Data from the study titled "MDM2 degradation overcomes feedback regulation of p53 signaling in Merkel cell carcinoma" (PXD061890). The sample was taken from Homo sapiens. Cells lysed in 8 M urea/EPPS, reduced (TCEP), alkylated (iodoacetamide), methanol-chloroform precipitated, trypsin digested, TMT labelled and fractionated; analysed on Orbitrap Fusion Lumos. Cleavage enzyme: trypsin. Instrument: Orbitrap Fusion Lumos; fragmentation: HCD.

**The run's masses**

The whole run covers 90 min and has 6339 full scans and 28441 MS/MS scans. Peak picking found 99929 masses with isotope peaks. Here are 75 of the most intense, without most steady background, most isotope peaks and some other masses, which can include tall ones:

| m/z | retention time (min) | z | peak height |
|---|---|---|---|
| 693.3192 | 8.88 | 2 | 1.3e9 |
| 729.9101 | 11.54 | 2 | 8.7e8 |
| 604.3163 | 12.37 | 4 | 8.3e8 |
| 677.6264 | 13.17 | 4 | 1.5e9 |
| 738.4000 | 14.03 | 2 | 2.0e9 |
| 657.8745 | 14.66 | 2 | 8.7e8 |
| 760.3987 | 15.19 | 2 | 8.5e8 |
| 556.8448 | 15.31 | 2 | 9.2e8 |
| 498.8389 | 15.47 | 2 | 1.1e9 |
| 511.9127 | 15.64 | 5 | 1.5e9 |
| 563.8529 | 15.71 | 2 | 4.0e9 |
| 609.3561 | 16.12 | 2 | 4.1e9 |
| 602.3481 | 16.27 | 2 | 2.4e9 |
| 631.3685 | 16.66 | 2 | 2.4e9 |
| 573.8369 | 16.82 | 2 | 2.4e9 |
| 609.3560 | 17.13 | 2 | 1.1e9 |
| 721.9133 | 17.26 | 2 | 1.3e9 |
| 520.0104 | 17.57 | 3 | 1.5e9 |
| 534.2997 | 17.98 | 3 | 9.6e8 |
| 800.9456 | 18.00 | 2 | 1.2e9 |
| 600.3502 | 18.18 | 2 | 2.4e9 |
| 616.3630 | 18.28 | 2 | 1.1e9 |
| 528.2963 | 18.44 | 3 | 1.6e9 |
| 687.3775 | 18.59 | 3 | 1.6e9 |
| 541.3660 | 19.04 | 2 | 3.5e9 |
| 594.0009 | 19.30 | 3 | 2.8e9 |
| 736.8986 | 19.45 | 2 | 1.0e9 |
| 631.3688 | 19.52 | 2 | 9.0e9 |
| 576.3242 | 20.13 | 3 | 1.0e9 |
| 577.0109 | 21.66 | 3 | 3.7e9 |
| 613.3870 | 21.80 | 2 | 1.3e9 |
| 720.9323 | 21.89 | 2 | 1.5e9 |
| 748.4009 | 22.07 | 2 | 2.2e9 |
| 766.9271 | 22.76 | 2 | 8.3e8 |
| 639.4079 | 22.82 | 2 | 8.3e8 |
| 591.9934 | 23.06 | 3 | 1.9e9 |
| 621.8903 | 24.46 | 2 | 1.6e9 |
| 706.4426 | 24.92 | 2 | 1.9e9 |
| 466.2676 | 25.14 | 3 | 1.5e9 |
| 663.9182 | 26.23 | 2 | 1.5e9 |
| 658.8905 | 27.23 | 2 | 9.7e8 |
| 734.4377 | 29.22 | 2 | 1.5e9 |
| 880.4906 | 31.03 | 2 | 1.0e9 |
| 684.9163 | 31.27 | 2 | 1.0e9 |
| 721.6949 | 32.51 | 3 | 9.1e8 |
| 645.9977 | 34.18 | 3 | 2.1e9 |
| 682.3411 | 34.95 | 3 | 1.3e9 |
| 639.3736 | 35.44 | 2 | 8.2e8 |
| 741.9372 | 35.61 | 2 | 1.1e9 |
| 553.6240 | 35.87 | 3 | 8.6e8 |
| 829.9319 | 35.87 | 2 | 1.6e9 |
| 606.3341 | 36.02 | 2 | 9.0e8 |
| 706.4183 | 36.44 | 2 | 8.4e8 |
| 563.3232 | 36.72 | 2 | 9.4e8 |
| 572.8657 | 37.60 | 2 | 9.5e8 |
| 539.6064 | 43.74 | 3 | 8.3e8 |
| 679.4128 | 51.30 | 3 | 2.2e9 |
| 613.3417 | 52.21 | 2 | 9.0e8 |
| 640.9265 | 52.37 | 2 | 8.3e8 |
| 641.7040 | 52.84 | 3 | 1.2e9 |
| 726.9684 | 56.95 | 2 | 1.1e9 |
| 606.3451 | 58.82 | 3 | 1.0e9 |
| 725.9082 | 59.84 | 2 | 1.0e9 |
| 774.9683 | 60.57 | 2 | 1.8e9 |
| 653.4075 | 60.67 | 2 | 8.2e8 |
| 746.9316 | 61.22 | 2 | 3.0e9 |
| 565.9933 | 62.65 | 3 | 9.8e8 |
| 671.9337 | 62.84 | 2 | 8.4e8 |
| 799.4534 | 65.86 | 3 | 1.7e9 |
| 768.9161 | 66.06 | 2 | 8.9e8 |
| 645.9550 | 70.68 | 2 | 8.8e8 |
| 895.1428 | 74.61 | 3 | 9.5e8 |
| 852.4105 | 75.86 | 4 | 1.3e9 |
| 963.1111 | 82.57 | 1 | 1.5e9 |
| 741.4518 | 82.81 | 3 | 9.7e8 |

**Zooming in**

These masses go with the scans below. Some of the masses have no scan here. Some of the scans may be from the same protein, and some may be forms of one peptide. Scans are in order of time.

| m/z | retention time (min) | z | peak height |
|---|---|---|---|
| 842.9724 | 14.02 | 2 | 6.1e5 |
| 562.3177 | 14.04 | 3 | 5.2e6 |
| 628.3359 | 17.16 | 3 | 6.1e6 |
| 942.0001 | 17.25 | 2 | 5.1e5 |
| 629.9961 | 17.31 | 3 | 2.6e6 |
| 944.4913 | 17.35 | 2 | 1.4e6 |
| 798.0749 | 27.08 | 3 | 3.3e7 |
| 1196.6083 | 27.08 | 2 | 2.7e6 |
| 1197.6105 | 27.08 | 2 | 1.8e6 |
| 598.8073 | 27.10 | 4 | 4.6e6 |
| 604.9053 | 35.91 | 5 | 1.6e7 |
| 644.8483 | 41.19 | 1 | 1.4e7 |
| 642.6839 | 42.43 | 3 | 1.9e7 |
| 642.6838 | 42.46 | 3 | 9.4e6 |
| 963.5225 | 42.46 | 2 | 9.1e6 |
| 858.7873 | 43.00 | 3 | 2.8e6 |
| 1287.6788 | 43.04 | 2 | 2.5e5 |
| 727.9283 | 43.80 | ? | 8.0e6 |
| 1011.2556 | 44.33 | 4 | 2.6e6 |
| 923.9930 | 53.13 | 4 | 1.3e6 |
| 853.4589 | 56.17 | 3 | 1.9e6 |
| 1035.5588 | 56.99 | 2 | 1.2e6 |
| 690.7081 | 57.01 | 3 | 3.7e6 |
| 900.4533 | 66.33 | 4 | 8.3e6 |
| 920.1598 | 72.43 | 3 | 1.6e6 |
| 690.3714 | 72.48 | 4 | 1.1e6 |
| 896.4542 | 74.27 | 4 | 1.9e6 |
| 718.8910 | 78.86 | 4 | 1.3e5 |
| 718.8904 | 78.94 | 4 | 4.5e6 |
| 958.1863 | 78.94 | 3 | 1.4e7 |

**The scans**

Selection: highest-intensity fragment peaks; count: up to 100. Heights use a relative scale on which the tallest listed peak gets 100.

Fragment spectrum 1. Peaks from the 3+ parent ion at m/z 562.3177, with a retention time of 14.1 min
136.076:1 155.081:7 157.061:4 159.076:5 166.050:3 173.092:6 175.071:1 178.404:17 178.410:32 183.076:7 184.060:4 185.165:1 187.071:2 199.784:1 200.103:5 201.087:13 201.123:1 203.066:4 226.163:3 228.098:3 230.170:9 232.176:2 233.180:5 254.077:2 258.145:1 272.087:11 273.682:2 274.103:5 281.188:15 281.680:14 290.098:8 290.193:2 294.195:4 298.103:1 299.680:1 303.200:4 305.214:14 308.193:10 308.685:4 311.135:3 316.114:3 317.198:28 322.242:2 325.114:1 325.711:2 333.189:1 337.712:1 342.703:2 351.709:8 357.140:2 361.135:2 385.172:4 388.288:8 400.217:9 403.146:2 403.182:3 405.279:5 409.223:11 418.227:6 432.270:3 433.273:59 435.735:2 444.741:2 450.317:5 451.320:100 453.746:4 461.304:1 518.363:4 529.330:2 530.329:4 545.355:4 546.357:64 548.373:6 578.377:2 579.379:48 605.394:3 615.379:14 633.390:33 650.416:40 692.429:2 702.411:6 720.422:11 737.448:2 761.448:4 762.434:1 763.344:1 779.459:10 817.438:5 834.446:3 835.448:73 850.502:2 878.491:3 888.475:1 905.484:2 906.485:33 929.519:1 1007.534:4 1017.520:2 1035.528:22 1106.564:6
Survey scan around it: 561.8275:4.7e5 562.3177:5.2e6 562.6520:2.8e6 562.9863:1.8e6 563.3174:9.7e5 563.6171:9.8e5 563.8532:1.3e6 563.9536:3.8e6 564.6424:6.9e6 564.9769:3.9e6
Candidate: [+304.2071]-QLSSDAEAQK[+304.2071]
Conf.: 99%
Close rivals: none found
Source protein: TP53-binding protein 1 (TP53BP1, Q12888)
Annotation:
  451.320 y1
  835.448 b5
  546.357 b2
  433.273 b1
  579.379 y2
  650.416 y3
  633.390 b3
  906.485 b6
  317.198 y3-NH3²⁺
  1035.528 b7
  305.214 tag ion
  615.379 b3-H2O
  281.680 y2-NH3²⁺
  201.087 AE internal
  720.422 b4
  272.087 SSD-H2O internal
  779.459 y4
  290.098 SSD internal
  183.076 AE-H2O internal
  418.227 y9³⁺
  1106.564 b8
  702.411 b4-H2O
  173.092 AE-CO internal
  200.103 AQ internal
  159.076 DA-CO internal
  274.103 SDA internal
  817.438 b5-H2O
  405.279 a1
  761.448 y4-H2O
  203.066 SD internal
  1007.534 a7
  518.363 a2
  157.061 SS-H2O internal
  878.491 a6
  316.114 DAE internal
  403.182 LSSD internal
  605.394 a3
  226.163 y1²⁺
  290.193 y2²⁺
  361.135 SSDA internal
  529.330 b2-NH3
  1017.520 b7-H2O
  187.071 DA internal
  403.146 SDAE internal
  325.711 y3²⁺
  692.429 a4
  850.502 y5
  175.071 SS internal
  888.475 b6-H2O
  201.123 LS internal
  762.434 y4-NH3
  298.103 DAE-H2O internal

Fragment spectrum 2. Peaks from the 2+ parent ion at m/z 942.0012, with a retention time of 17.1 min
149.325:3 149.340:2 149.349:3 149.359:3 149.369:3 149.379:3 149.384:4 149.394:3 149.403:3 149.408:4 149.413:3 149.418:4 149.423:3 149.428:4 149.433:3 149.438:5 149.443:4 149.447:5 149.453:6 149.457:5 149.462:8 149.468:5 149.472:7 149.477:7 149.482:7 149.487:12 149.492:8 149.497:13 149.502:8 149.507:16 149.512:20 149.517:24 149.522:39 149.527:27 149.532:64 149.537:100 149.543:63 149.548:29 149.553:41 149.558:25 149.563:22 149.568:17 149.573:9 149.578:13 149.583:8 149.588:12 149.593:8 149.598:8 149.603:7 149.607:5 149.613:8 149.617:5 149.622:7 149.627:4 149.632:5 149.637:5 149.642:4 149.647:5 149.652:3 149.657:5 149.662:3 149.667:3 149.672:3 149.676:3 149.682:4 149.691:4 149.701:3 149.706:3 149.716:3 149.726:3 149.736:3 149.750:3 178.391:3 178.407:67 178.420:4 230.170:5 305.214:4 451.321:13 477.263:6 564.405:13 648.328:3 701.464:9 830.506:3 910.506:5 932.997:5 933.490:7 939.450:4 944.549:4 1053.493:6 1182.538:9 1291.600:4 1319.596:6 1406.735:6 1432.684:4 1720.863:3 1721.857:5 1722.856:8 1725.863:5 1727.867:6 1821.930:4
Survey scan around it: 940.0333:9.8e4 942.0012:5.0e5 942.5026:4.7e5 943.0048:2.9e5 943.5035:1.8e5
Candidate: [+304.2071]-GDGNSGFNEHLK[+304.2071]
Conf.: 90%
Close rivals: none found
Source protein: TP53-binding protein 1 (TP53BP1, Q12888)
Annotation:
  451.321 y1
  564.405 y2
  701.464 y3
  1182.538 b9
  933.490 prec-NH3²⁺
  1319.596 b10
  1053.493 b8
  477.263 b2
  1406.735 y10
  932.997 prec-H2O²⁺
  1432.684 b11
  1291.600 a10
  939.450 b7
  305.214 tag ion
  944.549 y5
  648.328 b4
  830.506 y4

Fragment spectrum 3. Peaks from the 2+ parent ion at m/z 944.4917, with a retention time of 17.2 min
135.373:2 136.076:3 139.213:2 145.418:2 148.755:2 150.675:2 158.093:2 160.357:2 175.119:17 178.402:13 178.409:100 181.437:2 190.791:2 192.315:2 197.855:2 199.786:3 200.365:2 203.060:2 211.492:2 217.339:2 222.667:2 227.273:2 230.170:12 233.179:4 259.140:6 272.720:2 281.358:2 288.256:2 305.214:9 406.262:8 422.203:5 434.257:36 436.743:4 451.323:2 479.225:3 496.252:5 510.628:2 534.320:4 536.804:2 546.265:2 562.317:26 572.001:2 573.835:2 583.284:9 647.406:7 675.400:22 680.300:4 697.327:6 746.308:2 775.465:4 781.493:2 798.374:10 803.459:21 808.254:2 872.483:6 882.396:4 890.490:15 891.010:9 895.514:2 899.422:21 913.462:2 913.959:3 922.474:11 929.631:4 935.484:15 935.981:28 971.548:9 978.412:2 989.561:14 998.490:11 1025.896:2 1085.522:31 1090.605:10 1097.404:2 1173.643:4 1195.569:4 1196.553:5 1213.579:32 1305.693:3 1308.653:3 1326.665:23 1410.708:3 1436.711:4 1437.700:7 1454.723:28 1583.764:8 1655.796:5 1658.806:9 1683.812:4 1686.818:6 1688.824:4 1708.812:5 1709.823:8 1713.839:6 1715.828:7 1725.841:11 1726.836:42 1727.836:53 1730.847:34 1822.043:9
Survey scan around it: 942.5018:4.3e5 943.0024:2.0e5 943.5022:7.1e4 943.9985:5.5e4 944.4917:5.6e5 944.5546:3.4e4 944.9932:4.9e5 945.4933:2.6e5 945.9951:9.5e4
Candidate: [+304.2071]-EQLQSVTTNSGYTR
Conf.: 99%
Close rivals: none found
Source protein: TP53-binding protein 1 (TP53BP1, Q12888)
Annotation:
  434.257 b1
  1213.579 y11
  1085.522 y10
  935.981 prec-NH3²⁺
  1454.723 y13
  562.317 b2
  1326.665 y12
  675.400 b3
  803.459 b4
  899.422 y8
  175.119 y1
  890.490 b5
  935.484 prec-H2O²⁺
  989.561 b6
  998.490 y9
  1090.605 b7
  798.374 y7
  971.548 b6-H2O
  583.284 y5
  305.214 tag ion
  406.262 a1
  647.406 a3
  1437.700 y13-NH3
  697.327 y6
  259.140 y2-NH3
  872.483 b5-H2O
  422.203 y3-NH3
  496.252 y4
  1196.553 y11-NH3
  680.300 y6-NH3
  775.465 a4
  1195.569 y11-H2O
  882.396 y8-NH3
  534.320 a2
  1436.711 y13-H2O
  1173.643 b8-H2O
  1308.653 y12-H2O
  1305.693 b9
  479.225 y4-NH3
  136.076 immonium Y
  158.093 y1-NH3

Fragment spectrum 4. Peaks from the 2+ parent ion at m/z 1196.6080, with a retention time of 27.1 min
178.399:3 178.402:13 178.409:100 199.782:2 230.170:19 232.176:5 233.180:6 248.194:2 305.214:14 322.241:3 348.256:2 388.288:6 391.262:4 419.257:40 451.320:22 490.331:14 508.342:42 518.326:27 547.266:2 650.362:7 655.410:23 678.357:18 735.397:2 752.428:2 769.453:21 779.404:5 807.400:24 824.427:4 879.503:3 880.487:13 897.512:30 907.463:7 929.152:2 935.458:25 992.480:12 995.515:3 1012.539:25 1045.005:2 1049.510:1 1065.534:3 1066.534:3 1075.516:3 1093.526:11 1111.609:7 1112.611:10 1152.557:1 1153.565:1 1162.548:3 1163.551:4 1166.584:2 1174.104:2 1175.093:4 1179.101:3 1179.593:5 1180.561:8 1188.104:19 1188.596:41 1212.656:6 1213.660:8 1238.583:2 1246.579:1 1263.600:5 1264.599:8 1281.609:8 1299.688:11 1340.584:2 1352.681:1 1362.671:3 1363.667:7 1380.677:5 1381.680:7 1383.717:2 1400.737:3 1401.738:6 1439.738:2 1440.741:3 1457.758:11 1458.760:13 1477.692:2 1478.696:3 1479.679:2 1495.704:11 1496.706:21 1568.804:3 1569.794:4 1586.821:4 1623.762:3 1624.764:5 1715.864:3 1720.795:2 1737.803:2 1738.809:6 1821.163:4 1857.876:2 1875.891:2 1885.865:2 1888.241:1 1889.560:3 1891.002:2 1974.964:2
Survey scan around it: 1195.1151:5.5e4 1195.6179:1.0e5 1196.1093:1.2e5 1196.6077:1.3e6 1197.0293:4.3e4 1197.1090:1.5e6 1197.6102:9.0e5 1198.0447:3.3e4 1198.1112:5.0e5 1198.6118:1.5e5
Candidate: [+304.2071]-NVC[+57.0215]EQGTSTVDQNFGK[+304.2071]
Conf.: 99%
Close rivals: none found
Source protein: TP53-binding protein 1 (TP53BP1, Q12888)
Annotation:
  508.342 y2
  1188.596 prec-NH3²⁺ 13C
  419.257 b1
  897.512 y5
  518.326 b2
  1012.539 y6
  935.458 b5
  807.400 b4
  655.410 y3
  451.320 y1
  769.453 y4
  1188.104 prec-NH3²⁺
  678.357 b3
  305.214 tag ion
  490.331 a2
  1458.760 y11 13C
  880.487 y5-NH3
  992.480 b6
  1299.688 y9
  1495.704 b11
  1093.526 b7
  1457.758 y11
  1281.609 b9
  1264.599 b9-H2O 13C
  1180.561 b8
  1213.660 y8 13C
  650.362 a3
  1381.680 b10 13C
  1111.609 y7
  907.463 a5
  1212.656 y8
  1263.600 b9-H2O
  779.404 a4
  1380.677 b10
  1624.764 b12 13C
  391.262 a1
  1163.551 b8-H2O 13C
  995.515 y6-NH3
  1362.671 b10-H2O
  1066.534 a7 13C
  1162.548 b8-H2O
  1065.534 a7
  1623.762 b12
  1400.737 y10
  1440.741 y11-NH3
  1478.696 b11-H2O 13C
  1075.516 b7-H2O
  1737.803 b13
  1477.692 b11-H2O
  1383.717 y10-NH3
  1857.876 y14-NH3
  752.428 y4-NH3
  1439.738 y11-H2O
  1352.681 a10

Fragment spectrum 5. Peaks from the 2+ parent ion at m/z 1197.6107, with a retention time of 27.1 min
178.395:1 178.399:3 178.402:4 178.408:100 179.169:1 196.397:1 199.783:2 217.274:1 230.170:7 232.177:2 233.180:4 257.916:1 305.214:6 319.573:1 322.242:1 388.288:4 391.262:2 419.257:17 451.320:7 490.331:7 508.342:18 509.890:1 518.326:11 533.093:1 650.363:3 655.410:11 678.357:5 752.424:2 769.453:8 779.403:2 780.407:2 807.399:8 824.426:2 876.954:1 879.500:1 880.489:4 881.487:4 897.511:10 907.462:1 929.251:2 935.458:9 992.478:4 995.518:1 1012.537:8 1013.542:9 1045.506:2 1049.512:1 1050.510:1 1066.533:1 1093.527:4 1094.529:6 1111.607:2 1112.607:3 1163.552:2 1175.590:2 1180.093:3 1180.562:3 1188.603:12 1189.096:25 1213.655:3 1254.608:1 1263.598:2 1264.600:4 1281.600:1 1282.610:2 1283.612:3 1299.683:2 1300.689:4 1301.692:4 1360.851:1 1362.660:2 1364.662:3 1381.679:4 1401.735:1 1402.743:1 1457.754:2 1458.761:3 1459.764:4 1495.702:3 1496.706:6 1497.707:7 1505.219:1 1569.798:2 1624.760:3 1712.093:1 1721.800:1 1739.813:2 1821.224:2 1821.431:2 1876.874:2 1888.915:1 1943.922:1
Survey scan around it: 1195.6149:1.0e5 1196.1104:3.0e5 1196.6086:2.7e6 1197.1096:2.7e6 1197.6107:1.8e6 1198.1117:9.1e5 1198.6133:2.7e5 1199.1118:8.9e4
Candidate: [+304.2071]-NVC[+57.0215]EQGTSTVDQNFGK[+304.2071] as its M+2 isotope
Conf.: 99%
Close rivals: none found
Source protein: TP53-binding protein 1 (TP53BP1, Q12888)
Annotation:
  508.342 y2
  419.257 b1
  518.326 b2
  655.410 y3
  897.511 y5
  1013.542 y6 13C
  935.458 b5
  1012.537 y6
  769.453 y4
  807.399 b4
  451.320 y1
  1497.707 b11 13C2
  490.331 a2
  1094.529 b7 13C
  305.214 tag ion
  1496.706 b11 13C
  678.357 b3
  992.478 b6
  1093.527 b7
  1264.600 b9-H2O 13C
  881.487 y5-NH3 13C
  1459.764 y11 13C2
  1301.692 y9 13C2
  1300.689 y9 13C
  880.489 y5-NH3
  1458.761 y11 13C
  1283.612 b9 13C2
  1180.562 b8
  650.363 a3
  1112.607 y7 13C
  1495.702 b11
  1299.683 y9
  1282.610 b9 13C
  391.262 a1
  1457.754 y11
  752.424 y4-NH3
  1111.607 y7
  780.407 a4 13C
  779.403 a4
  1263.598 b9-H2O
  1362.660 b10-H2O
  907.462 a5
  1281.600 b9
  995.518 y6-NH3

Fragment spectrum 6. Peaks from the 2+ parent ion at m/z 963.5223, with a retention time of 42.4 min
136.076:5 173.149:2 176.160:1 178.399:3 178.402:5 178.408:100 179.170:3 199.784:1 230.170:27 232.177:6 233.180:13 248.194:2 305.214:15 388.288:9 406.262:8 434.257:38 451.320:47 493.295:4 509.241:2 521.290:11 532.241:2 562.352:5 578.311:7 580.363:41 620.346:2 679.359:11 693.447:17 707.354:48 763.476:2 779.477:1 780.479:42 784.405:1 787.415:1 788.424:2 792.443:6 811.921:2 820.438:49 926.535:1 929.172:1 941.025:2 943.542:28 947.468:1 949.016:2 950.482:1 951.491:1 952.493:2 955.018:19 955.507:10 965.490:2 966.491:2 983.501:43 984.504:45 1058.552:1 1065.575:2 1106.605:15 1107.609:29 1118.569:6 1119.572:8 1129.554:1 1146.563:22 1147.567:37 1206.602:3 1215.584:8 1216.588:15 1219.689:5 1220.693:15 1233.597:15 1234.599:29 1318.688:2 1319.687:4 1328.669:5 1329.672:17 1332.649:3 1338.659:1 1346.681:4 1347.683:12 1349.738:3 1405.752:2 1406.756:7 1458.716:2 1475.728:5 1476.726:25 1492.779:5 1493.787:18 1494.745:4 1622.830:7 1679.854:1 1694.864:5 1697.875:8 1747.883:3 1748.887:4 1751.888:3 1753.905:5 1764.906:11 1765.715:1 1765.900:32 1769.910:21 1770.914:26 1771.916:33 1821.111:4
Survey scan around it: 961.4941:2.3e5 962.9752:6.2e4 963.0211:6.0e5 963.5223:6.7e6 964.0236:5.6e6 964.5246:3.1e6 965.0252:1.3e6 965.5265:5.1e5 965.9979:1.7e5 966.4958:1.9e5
Candidate: [+304.2071]-ESGELYYSIEK[+304.2071]
Conf.: 99%
Close rivals: none found
Source protein: TP53-binding protein 1 (TP53BP1, Q12888)
Annotation:
  820.438 b5
  707.354 b4
  451.320 y1
  984.504 b6 13C
  983.501 b6
  780.479 y4
  580.363 y2
  434.257 b1
  943.542 y5
  1146.563 b7
  693.447 y3
  1106.605 y6
  305.214 tag ion
  1233.597 b8
  521.290 b2
  679.359 a4
  955.507 a6
  1119.572 a7 13C
  406.262 a1
  1215.584 b8-H2O
  578.311 b3
  792.443 a5
  1118.569 a7
  1475.728 b10
  1328.669 b9-H2O
  136.076 immonium Y
  1219.689 y7
  1492.779 y10
  562.352 y2-H2O
  1346.681 b9
  493.295 a2
  1405.752 y9
  1318.688 a9
  965.490 b6-H2O

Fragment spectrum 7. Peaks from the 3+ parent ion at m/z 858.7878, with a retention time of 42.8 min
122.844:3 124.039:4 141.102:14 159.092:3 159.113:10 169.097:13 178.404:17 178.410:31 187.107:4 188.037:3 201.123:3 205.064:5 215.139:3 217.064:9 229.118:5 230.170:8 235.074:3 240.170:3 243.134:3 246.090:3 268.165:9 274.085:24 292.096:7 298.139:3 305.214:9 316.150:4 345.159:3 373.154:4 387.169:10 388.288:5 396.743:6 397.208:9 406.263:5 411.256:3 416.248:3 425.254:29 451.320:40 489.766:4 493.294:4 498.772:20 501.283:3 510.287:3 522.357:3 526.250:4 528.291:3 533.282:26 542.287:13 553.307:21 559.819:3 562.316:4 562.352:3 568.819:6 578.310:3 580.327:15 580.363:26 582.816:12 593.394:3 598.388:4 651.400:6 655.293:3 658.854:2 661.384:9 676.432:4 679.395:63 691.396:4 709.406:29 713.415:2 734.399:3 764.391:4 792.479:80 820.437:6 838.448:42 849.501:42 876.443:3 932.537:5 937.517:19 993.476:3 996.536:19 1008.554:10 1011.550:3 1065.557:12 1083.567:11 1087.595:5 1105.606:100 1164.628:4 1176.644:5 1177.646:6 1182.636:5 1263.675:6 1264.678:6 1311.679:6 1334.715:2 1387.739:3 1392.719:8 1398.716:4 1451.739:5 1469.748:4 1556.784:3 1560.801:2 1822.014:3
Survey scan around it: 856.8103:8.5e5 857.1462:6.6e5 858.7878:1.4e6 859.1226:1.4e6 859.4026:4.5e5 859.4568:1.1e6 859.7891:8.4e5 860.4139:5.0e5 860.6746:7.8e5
Candidate: [+304.2071]-TSSVLGM[+15.9949]SVESAPAVEEEK[+304.2071]
Conf.: 99%
Close rivals: none found
Source protein: TP53-binding protein 1 (TP53BP1, Q12888)
Annotation:
  1105.606 y7
  792.479 b5
  679.395 b4
  838.448 y4
  849.501 b6
  451.320 y1
  709.406 y3
  580.363 y2
  274.085 GM[+15.9949]S-H2O internal
  553.307 y7²⁺
  996.536 b7
  937.517 y5
  580.327 b3
  141.102 AP-CO internal
  169.097 AP internal
  1065.557 b8-H2O
  1083.567 b8
  159.113 SV-CO internal
  1008.554 y6
  661.384 b4-H2O
  397.208 PAVE internal
  268.165 PAV internal
  305.214 tag ion
  217.064 M[+15.9949]S-H2O internal
  1392.719 y10
  292.096 GM[+15.9949]S internal
  1264.678 y9 13C
  651.400 a4
  1263.675 y9
  1177.646 y8 13C
  1311.679 b10
  820.437 y4-H2O
  1182.636 b9
  205.064 GM[+15.9949] internal
  1451.739 b12-H2O
  932.537 b7-CH4SO
  1087.595 y7-H2O
  406.263 b1
  229.118 VE internal
  1176.644 y8
  562.316 b3-H2O
  691.396 y3-H2O
  1398.716 b11
  526.250 PAVEE internal
  1164.628 b9-H2O
  1469.748 b12
  187.107 SV internal
  493.294 b2
  316.150 SVE internal
  298.139 SVE-H2O internal
  562.352 y2-H2O
  201.123 VE-CO internal
  655.293 PAVEEE internal
  235.074 M[+15.9949]S internal
  1334.715 b11-CH4SO
  1560.801 y12-H2O

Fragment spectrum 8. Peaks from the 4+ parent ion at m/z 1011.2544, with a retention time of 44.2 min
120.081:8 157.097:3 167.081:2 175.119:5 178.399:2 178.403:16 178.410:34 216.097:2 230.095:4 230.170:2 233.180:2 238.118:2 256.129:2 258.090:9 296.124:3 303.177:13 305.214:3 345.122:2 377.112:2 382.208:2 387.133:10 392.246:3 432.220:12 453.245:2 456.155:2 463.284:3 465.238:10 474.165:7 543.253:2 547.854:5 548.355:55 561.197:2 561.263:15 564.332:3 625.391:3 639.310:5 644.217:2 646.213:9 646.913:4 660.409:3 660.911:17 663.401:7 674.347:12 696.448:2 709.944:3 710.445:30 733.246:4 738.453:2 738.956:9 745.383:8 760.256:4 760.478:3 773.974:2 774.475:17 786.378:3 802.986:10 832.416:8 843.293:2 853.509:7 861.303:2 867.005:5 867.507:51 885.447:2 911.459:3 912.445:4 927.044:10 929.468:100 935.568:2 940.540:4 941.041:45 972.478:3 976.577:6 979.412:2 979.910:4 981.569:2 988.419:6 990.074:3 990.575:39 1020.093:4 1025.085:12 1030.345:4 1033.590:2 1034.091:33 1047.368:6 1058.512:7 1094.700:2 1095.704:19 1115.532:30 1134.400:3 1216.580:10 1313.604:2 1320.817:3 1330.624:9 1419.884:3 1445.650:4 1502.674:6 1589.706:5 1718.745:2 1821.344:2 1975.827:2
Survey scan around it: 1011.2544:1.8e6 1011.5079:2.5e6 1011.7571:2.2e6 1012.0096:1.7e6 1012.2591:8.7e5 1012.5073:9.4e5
Candidate: [+304.2071]-SATVK[+304.2071]PGAVGAGEFVSPC[+57.0215]ESGDNTGEPSALEEQR
Conf.: 99%
Close rivals: none found
Source protein: TP53-binding protein 1 (TP53BP1, Q12888)
Annotation:
  929.468 y8
  548.355 b5²⁺
  867.507 b13²⁺
  941.041 b14²⁺
  990.575 b15²⁺
  1034.091 b16²⁺
  710.445 b9²⁺
  1115.532 y10
  1095.704 b5
  660.911 b8²⁺
  774.475 b11²⁺
  561.263 y4
  303.177 y2
  432.220 y3
  1025.085 b16-H2O²⁺
  674.347 y5
  465.238 y8²⁺
  1216.580 y11
  802.986 b12²⁺
  387.133 PC[+57.0215]E internal
  738.956 b10²⁺
  1330.624 y12
  646.213 PC[+57.0215]ESGD internal
  258.090 PC[+57.0215] internal
  120.081 immonium F
  832.416 y7
  745.383 y6
  1058.512 y9
  663.401 b4
  474.165 SPC[+57.0215]E internal
  988.419 y18²⁺
  1502.674 y14
  1589.706 y15
  175.119 y1
  979.910 y18-NH3²⁺
  912.445 y8-NH3
  1445.650 y13
  230.095 PC[+57.0215]-CO internal
  625.391 b7²⁺
  392.246 b1
  305.214 tag ion
  564.332 b3
  157.097 VG internal
  463.284 b2
  911.459 y8-H2O
  1419.884 b9
  1320.817 b8
  981.569 b15-H2O²⁺
  453.245 PGAVGA internal
  1975.827 y18
  1313.604 y12-NH3
  238.118 PSA-H2O internal
  256.129 PSA internal
  979.412 y18-H2O²⁺
  345.122 SPC[+57.0215] internal
  382.208 PGAVG internal
  377.112 C[+57.0215]ES internal
  1718.745 y16
  543.253 y4-H2O
  216.097 NT internal

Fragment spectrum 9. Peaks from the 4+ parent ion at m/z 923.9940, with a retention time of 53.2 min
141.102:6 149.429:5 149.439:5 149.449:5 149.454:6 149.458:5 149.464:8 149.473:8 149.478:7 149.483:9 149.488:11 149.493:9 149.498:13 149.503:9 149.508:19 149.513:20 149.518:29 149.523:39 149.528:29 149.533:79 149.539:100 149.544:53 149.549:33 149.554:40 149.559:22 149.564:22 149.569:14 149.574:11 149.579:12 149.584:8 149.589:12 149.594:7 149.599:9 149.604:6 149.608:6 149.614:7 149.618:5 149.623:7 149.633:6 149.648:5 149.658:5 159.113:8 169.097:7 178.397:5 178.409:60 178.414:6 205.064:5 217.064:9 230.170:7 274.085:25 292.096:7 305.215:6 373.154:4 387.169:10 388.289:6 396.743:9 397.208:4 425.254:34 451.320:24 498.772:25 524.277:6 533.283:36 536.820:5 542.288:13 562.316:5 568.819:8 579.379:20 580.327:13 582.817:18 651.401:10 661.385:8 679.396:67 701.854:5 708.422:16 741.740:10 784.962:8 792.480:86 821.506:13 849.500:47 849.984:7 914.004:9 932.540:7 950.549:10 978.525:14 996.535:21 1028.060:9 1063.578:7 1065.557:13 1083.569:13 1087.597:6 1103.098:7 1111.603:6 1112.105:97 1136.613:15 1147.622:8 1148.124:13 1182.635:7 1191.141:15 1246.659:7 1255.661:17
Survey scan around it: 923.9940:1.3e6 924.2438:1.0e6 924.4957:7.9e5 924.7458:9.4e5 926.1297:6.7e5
Candidate: [+304.2071]-TSSVLGM[+15.9949]SVESAPAVEEEK[+304.2071]GEELEQK[+304.2071] as its M+1 isotope
Conf.: 99%
Close rivals: none found
Source protein: TP53-binding protein 1 (TP53BP1, Q12888)
Annotation:
  1112.105 y14²⁺
  792.480 b5
  679.396 b4
  849.500 b6
  274.085 GM[+15.9949]S-H2O internal
  451.320 y1
  996.535 b7
  579.379 y2
  1255.661 y17²⁺
  708.422 y3
  1136.613 y7
  1191.141 y16²⁺
  978.525 y11²⁺
  580.327 b3
  1083.569 b8
  821.506 y4
  1148.124 y15²⁺ 13C
  1065.557 b8-H2O
  950.549 y5
  741.740 y14³⁺
  651.401 a4
  914.004 y10²⁺
  1028.060 y12²⁺
  661.385 b4-H2O
  784.962 y8²⁺
  1147.622 y15²⁺
  292.096 GM[+15.9949]S internal
  1182.635 b9
  1246.659 y17-H2O²⁺
  932.540 y5-H2O
  1063.578 y13²⁺
  1103.098 y14-H2O²⁺
  305.215 tag ion
  562.316 b3-H2O
  397.208 PAVE internal

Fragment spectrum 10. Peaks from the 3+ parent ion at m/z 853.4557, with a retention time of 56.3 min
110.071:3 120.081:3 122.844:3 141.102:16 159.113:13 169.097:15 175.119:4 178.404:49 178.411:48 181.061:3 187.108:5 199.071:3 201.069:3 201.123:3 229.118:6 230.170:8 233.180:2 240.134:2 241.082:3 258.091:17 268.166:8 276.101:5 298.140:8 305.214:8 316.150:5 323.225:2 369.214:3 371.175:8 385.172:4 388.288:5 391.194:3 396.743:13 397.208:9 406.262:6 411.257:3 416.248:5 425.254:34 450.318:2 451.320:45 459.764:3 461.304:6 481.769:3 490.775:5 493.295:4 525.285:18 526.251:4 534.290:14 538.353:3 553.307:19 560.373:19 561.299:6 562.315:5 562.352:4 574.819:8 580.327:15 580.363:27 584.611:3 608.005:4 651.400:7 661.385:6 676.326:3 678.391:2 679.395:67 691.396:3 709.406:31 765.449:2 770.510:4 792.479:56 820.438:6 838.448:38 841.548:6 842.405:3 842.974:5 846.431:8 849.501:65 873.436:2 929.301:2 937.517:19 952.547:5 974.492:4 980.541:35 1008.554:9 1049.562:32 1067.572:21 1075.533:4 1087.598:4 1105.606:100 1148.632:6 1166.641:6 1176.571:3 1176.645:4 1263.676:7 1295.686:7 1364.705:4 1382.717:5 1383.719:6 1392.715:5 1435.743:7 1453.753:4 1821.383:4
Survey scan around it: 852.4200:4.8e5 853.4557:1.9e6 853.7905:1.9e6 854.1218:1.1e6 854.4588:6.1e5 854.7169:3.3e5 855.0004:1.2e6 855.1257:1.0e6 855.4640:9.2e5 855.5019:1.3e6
Compared with scan 7, this peptide measures about 16.00 Da lighter. The peaks in common include scan 7's y4, y5, y6, y7, y7²⁺, y8, y9 and y10. Moved by the same mass: that scan's b7 to 980.541, b8 to 1067.572, b9 to 1166.641, b10 to 1295.686, b11 to 1382.717.
Candidate: [+304.2071]-TSSVLGMSVESAPAVEEEK[+304.2071]
Conf.: 99%
Close rivals: none found
Source protein: TP53-binding protein 1 (TP53BP1, Q12888)
Annotation:
  1105.606 y7
  679.395 b4
  849.501 b6
  792.479 b5
  451.320 y1
  838.448 y4
  980.541 b7
  1049.562 b8-H2O
  709.406 y3
  580.363 y2
  1067.572 b8
  937.517 y5
  553.307 y7²⁺
  258.091 GMS-H2O internal
  141.102 AP-CO internal
  169.097 AP internal
  580.327 b3
  159.113 SV-CO internal
  1008.554 y6
  397.208 PAVE internal
  846.431 y13-H2O²⁺
  305.214 tag ion
  268.166 PAV internal
  298.140 SVE-H2O internal
  1263.676 y9
  1435.743 b12-H2O
  651.400 a4
  1295.686 b10
  661.385 b4-H2O
  820.438 y4-H2O
  1148.632 b9-H2O
  1166.641 b9
  406.262 b1
  229.118 VE internal
  1383.719 b11 13C
  316.150 SVE internal
  187.108 SV internal
  1382.717 b11
  952.547 a7
  1392.715 y10
  276.101 GMS internal
  562.315 b3-H2O
  562.352 y2-H2O
  1453.753 b12
  1087.598 y7-H2O
  526.251 PAVEE internal
  1176.645 y8
  1364.705 b11-H2O
  385.172 ESAP internal
  493.295 b2
  691.396 y3-H2O
  201.123 VE-CO internal
  240.134 APA internal

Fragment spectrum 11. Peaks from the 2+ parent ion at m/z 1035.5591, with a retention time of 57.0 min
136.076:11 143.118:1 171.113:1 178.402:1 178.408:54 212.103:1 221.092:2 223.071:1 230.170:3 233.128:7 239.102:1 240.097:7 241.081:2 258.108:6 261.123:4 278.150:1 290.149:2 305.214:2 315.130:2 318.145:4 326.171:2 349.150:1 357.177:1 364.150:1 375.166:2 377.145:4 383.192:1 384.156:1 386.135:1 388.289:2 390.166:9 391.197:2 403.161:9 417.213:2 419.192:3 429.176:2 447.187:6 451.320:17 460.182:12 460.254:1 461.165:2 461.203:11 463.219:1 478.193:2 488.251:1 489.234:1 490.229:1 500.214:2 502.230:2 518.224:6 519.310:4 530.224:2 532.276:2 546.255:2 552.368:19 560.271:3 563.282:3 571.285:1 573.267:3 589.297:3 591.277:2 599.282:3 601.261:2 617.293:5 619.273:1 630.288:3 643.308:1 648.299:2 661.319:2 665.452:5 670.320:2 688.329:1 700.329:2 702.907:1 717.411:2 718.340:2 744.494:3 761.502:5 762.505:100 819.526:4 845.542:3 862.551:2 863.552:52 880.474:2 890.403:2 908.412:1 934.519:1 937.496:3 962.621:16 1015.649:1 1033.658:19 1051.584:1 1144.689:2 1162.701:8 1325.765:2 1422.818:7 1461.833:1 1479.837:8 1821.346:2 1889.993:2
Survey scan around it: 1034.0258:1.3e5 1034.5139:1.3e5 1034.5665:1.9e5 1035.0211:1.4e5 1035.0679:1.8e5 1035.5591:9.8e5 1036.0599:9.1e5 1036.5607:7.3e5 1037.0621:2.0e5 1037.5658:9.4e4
Candidate: EQYGLGPYEAVTPLTK[+304.2071]
Conf.: 99%
Close rivals: none found
Source protein: TP53-binding protein 1 (TP53BP1, Q12888)
Annotation:
  762.505 y4
  863.552 y5
  1033.658 y7
  552.368 y2
  451.320 y1
  962.621 y6
  460.182 b4-H2O
  136.076 immonium Y
  461.203 PYEA internal
  390.166 PYE internal
  403.161 b3-H2O
  1479.837 y11
  1162.701 y8
  240.097 b2-H2O
  1422.818 y10
  233.128 PY-CO internal
  447.187 GPYE internal
  258.108 b2
  665.452 y3
  318.145 GPY internal
  261.123 PY internal
  630.288 b6-H2O
  560.271 PYEAV internal
  573.267 b5-H2O
  744.494 y4-H2O
  845.542 y5-H2O
  563.282 a5
  661.319 PYEAVT internal
  1144.689 y8-H2O
  305.214 tag ion
  241.081 b2-NH3
  478.193 b4
  648.299 b6
  591.277 b5
  890.403 b8-H2O
  1325.765 y9
  391.197 YGLG internal
  221.092 YG internal
  461.165 b4-NH3
  1015.649 y7-H2O
  1461.833 y11-H2O
  364.150 YEA internal
  702.907 y10-H2O²⁺
  349.150 QYG internal
  463.219 YEAV internal
  171.113 GL internal
  143.118 GL-CO internal
  908.412 b8

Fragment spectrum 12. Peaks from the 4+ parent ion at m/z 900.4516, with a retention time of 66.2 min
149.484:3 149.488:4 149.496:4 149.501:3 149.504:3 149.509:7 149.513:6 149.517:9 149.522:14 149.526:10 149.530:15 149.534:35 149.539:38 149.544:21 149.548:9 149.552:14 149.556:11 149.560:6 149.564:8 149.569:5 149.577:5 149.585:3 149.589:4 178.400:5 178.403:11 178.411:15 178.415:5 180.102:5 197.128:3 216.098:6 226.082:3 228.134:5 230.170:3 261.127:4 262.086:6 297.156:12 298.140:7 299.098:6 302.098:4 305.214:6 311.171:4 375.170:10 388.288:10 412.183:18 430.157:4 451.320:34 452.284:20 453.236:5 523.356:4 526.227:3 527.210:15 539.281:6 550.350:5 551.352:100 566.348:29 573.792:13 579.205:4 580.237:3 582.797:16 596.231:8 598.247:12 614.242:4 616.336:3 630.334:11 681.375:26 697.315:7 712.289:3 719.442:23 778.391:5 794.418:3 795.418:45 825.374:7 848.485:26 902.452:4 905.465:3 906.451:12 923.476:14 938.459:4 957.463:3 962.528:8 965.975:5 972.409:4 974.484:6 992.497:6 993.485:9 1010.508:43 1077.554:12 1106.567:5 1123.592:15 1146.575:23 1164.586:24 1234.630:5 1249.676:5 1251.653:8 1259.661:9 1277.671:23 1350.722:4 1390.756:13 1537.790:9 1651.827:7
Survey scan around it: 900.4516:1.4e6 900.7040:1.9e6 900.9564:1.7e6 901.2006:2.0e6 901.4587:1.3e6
Candidate: [+304.2071]-FVPAENDSILM[+15.9949]NPAQDGEVQLSQNDDK[+304.2071]
Conf.: 99%
Close rivals: none found
Source protein: TP53-binding protein 1 (TP53BP1, Q12888)
Annotation:
  551.352 b2
  795.418 y4
  1010.508 y6
  451.320 y1
  566.348 y2
  681.375 y3
  848.485 b5
  1164.586 b8
  1146.575 b8-H2O
  719.442 b4
  1277.671 b9
  452.284 b1
  412.183 PAEN internal
  1123.592 y7
  527.210 PAEND internal
  923.476 y5
  1390.756 b10
  1077.554 b7
  297.156 PAQ internal
  598.247 PAQDGE internal
  906.451 y5-NH3
  375.170 LM[+15.9949]N internal
  1259.661 b9-H2O
  993.485 y6-NH3
  1537.790 b11
  1251.653 y8
  962.528 b6
  1651.827 b12
  298.140 PAE internal
  305.214 tag ion
  974.484 y15²⁺
  262.086 M[+15.9949]N internal
  992.497 y6-H2O
  216.098 SQ internal
  453.236 y5-H2O²⁺
  1249.676 a9
  1234.630 y8-NH3
  228.134 VQ internal
  1106.567 y7-NH3
  778.391 y4-NH3
  965.975 y15-NH3²⁺
  1350.722 y9
  302.098 DGE internal
  523.356 a2
  430.157 AEND internal
  261.127 LM[+15.9949] internal
  614.242 PAENDS internal
  905.465 y5-H2O
  197.128 VP internal

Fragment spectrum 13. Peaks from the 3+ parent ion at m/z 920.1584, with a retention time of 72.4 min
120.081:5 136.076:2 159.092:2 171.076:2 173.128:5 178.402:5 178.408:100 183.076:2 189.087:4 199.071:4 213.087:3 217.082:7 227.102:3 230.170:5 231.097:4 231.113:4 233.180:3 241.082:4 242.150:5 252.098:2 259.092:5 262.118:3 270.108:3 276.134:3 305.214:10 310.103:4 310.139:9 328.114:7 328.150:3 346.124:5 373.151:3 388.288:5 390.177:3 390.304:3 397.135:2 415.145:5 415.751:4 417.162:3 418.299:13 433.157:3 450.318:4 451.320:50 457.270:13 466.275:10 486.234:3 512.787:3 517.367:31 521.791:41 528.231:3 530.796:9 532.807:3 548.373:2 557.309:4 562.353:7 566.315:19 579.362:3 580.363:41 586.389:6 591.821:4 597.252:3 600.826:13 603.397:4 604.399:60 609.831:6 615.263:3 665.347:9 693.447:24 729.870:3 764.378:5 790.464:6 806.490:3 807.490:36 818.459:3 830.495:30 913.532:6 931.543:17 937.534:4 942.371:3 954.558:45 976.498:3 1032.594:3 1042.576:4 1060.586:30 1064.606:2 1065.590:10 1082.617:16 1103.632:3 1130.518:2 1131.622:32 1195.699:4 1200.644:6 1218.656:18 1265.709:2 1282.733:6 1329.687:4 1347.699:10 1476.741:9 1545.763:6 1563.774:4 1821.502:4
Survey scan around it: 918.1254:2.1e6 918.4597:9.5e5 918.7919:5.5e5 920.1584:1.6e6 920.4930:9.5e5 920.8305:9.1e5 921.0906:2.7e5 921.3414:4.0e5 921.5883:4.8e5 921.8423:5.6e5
Candidate: [+304.2071]-LVSPETEASEESLQFNLEK[+304.2071]
Conf.: 99%
Close rivals: none found
Source protein: TP53-binding protein 1 (TP53BP1, Q12888)
Annotation:
  604.399 b3
  451.320 y1
  954.558 y5
  580.363 y2
  807.490 y4
  1131.622 b8
  517.367 b2
  830.495 b5
  1060.586 b7
  693.447 y3
  1218.656 b9
  931.543 b6
  1082.617 y6
  418.299 b1
  1065.590 y6-NH3
  305.214 tag ion
  1347.699 b10
  310.139 PET-H2O internal
  1476.741 b11
  217.082 SE internal
  562.353 y2-H2O
  328.114 SEE-H2O internal
  790.464 y4-NH3
  1545.763 b12-H2O
  586.389 b3-H2O
  913.532 b6-H2O
  1282.733 y8
  1200.644 b9-H2O
  346.124 SEE internal
  242.150 LQ internal
  120.081 immonium F
  259.092 EE internal
  1563.774 b12
  241.082 EE-H2O internal
  1195.699 y7
  231.097 ET internal
  937.534 y5-NH3
  1042.576 b7-H2O
  199.071 SE-H2O internal
  1329.687 b10-H2O
  189.087 SE-CO internal
  213.087 ET-H2O internal
  532.807 y6-H2O²⁺
  328.150 PET internal
  433.157 SEES internal
  390.304 a1
  227.102 PE internal
  528.231 PETEA internal
  262.118 FN internal
  276.134 QF internal
  1103.632 a8
  615.263 PETEAS internal
  390.177 QFN internal
  1032.594 a7
  417.162 EASE internal
  1064.606 y6-H2O
  1265.709 y8-NH3

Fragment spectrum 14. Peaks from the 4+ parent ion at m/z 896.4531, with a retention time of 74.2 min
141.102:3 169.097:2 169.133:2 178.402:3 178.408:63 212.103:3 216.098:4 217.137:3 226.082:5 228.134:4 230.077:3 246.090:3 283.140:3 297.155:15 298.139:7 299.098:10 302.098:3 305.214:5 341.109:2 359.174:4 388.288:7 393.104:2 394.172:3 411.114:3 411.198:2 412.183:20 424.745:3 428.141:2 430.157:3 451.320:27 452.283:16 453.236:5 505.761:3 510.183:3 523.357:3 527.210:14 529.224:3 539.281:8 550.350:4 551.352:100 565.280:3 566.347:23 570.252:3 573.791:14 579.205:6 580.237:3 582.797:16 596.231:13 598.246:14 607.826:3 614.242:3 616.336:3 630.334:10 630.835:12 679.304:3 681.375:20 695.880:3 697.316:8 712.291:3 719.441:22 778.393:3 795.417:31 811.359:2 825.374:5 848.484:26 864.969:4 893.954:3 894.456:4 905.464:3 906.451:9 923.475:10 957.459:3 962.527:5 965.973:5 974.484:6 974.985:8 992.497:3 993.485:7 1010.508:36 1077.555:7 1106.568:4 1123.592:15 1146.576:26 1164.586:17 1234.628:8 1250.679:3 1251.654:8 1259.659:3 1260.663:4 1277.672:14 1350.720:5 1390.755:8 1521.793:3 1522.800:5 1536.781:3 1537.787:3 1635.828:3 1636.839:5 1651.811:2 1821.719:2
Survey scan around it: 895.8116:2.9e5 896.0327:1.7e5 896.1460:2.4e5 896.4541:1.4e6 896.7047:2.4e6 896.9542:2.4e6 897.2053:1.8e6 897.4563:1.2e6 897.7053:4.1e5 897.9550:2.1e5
Compared with scan 12, this peptide measures about 15.99 Da lighter. The peaks in common include that scan's y3, y4, y5, y6, y7, y8, y9 and y15²⁺. Shifted by that mass: scan 12's b11 to 1521.793, b12 to 1635.828.
Candidate: [+304.2071]-FVPAENDSILMNPAQDGEVQLSQNDDK[+304.2071]
Conf.: 99%
Close rivals: none found
Source protein: TP53-binding protein 1 (TP53BP1, Q12888)
Annotation:
  551.352 b2
  1010.508 y6
  795.417 y4
  451.320 y1
  848.484 b5
  1146.576 b8-H2O
  566.347 y2
  719.441 b4
  412.183 PAEN internal
  681.375 y3
  1164.586 b8
  452.283 b1
  1123.592 y7
  297.155 PAQ internal
  598.246 PAQDGE internal
  527.210 PAEND internal
  1277.672 b9
  923.475 y5
  906.451 y5-NH3
  974.985 y15²⁺ 13C
  1251.654 y8
  1390.755 b10
  1234.628 y8-NH3
  298.139 PAE internal
  993.485 y6-NH3
  1077.555 b7
  974.484 y15²⁺
  305.214 tag ion
  453.236 y5-H2O²⁺
  1636.839 b12 13C
  1522.800 b11 13C
  1350.720 y9
  962.527 b6
  965.973 y15-NH3²⁺
  216.098 SQ internal
  359.174 LMN internal
  1106.568 y7-NH3
  228.134 VQ internal
  1260.663 b9-H2O 13C
  523.357 a2
  1635.828 b12
  246.090 MN internal
  1521.793 b11
  302.098 DGE internal
  430.157 AEND internal
  1537.787 y11 13C
  778.393 y4-NH3
  141.102 PA-CO internal
  230.077 ND internal
  1536.781 y11
  614.242 PAENDS internal
  212.103 NP internal
  505.761 y6²⁺
  992.497 y6-H2O
  283.140 NPA internal
  905.464 y5-H2O
  1259.659 b9-H2O
  411.198 NPAQ internal
  1651.811 y12
  169.097 PA internal

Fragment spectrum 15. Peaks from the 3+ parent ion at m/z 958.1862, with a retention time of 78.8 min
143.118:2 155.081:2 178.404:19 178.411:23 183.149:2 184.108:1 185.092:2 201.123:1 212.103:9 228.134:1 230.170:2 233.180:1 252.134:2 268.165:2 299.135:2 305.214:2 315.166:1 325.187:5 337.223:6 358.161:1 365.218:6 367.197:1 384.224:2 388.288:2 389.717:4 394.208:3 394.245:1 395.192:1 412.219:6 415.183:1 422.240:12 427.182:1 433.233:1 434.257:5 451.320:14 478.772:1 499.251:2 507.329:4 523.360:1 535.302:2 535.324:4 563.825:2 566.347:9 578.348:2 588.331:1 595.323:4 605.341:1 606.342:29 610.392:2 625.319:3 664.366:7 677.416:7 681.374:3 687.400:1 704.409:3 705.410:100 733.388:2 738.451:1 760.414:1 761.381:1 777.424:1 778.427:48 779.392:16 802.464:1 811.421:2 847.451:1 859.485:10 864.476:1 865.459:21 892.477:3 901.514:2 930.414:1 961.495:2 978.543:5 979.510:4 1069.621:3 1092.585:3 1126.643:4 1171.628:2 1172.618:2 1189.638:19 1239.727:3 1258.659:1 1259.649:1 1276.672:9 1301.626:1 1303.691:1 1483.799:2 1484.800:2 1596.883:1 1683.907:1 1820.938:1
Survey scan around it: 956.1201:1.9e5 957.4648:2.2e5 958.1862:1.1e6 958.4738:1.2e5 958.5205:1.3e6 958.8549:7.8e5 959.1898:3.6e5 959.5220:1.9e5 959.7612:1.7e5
Candidate: [+304.2071]-ETAVPGPLGIEDISPNLSPDDK[+304.2071]
Conf.: 99%
Close rivals: none found
Source protein: TP53-binding protein 1 (TP53BP1, Q12888)
Annotation:
  705.410 b4
  778.427 y4
  606.342 b3
  865.459 y5
  1189.638 y8
  451.320 y1
  422.240 PGPLG internal
  859.485 b6
  566.347 y2
  212.103 PN internal
  1276.672 y9
  677.416 a4
  412.219 ISPN internal
  365.218 PGPL internal
  325.187 PNL internal
  978.543 y6
  434.257 b1
  595.323 y8²⁺
  1126.643 b9
  535.324 PGPLGI internal
  389.717 y4²⁺
  1069.621 b8
  681.374 y3
  625.319 PLGIED internal
  1239.727 b10
  1092.585 y7
  535.302 b2
  1484.800 b12 13C
  578.348 a3
  1483.799 b12
  305.214 tag ion
  1172.618 y8-NH3
  268.165 AVP internal
  299.135 SPN internal
  252.134 PGP internal
  185.092 SP internal
  1171.628 y8-H2O
  155.081 PG internal
  1683.907 b14
  184.108 PN-CO internal
  415.183 GIED internal
  588.331 b3-H2O
  1259.649 y9-NH3
  201.123 IS internal
  1596.883 b13
  847.451 y5-H2O
  760.414 y4-H2O
  433.233 y5²⁺
  315.166 NLS internal
  802.464 b5
  1258.659 y9-H2O
  687.400 b4-H2O
  228.134 NL internal
  358.161 IED internal

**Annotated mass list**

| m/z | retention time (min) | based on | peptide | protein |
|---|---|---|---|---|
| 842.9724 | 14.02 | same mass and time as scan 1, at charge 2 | [+304.2071]-QLSSDAEAQK[+304.2071] | TP53BP1 |
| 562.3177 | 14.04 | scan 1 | [+304.2071]-QLSSDAEAQK[+304.2071] | TP53BP1 |
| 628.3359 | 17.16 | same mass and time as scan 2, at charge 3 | [+304.2071]-GDGNSGFNEHLK[+304.2071] | TP53BP1 |
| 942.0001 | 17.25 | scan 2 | [+304.2071]-GDGNSGFNEHLK[+304.2071] | TP53BP1 |
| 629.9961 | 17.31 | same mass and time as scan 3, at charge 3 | [+304.2071]-EQLQSVTTNSGYTR | TP53BP1 |
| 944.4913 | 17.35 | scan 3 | [+304.2071]-EQLQSVTTNSGYTR | TP53BP1 |
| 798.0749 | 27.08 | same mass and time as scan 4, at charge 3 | [+304.2071]-NVC[+57.0215]EQGTSTVDQNFGK[+304.2071] | TP53BP1 |
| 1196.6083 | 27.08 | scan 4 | [+304.2071]-NVC[+57.0215]EQGTSTVDQNFGK[+304.2071] | TP53BP1 |
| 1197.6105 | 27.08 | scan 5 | [+304.2071]-NVC[+57.0215]EQGTSTVDQNFGK[+304.2071] as its M+2 isotope | TP53BP1 |
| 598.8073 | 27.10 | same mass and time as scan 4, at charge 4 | [+304.2071]-NVC[+57.0215]EQGTSTVDQNFGK[+304.2071] | TP53BP1 |
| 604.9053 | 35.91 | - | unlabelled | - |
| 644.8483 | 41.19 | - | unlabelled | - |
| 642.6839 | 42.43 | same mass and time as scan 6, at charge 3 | [+304.2071]-ESGELYYSIEK[+304.2071] | TP53BP1 |
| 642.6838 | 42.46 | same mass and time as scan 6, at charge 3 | [+304.2071]-ESGELYYSIEK[+304.2071] | TP53BP1 |
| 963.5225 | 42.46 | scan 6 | [+304.2071]-ESGELYYSIEK[+304.2071] | TP53BP1 |
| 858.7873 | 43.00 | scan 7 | [+304.2071]-TSSVLGM[+15.9949]SVESAPAVEEEK[+304.2071] | TP53BP1 |
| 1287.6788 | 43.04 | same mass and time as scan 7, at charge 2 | [+304.2071]-TSSVLGM[+15.9949]SVESAPAVEEEK[+304.2071] | TP53BP1 |
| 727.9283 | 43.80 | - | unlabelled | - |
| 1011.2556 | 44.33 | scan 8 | [+304.2071]-SATVK[+304.2071]PGAVGAGEFVSPC[+57.0215]ESGDNTGEPSALEEQR | TP53BP1 |
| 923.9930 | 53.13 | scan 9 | [+304.2071]-TSSVLGM[+15.9949]SVESAPAVEEEK[+304.2071]GEELEQK[+304.2071] as its M+1 isotope | TP53BP1 |
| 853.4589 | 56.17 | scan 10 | [+304.2071]-TSSVLGMSVESAPAVEEEK[+304.2071] | TP53BP1 |
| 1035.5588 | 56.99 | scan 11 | EQYGLGPYEAVTPLTK[+304.2071] | TP53BP1 |
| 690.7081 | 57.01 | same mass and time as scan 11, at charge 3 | EQYGLGPYEAVTPLTK[+304.2071] | TP53BP1 |
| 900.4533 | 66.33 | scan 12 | [+304.2071]-FVPAENDSILM[+15.9949]NPAQDGEVQLSQNDDK[+304.2071] | TP53BP1 |
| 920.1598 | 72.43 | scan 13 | [+304.2071]-LVSPETEASEESLQFNLEK[+304.2071] | TP53BP1 |
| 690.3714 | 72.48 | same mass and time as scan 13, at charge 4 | [+304.2071]-LVSPETEASEESLQFNLEK[+304.2071] | TP53BP1 |
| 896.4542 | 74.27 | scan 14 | [+304.2071]-FVPAENDSILMNPAQDGEVQLSQNDDK[+304.2071] | TP53BP1 |
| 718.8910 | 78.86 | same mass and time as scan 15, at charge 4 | [+304.2071]-ETAVPGPLGIEDISPNLSPDDK[+304.2071] | TP53BP1 |
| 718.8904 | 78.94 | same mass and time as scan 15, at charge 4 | [+304.2071]-ETAVPGPLGIEDISPNLSPDDK[+304.2071] | TP53BP1 |
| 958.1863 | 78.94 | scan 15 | [+304.2071]-ETAVPGPLGIEDISPNLSPDDK[+304.2071] | TP53BP1 |

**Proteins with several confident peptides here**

- Scans 1, 2, 3, 4, 5, 6, 7, 8, 9, 10, 11, 12, 13, 14 and 15: 12 peptides of TP53-binding protein 1 (TP53BP1, Q12888). These scans cover residues 74-85, 117-142, 193-206, 559-585, 874-883, 991-1009, 1176-1191, 1413-1434, 1564-1574, 1598-1613 and 1686-1719 of its 1972 residues.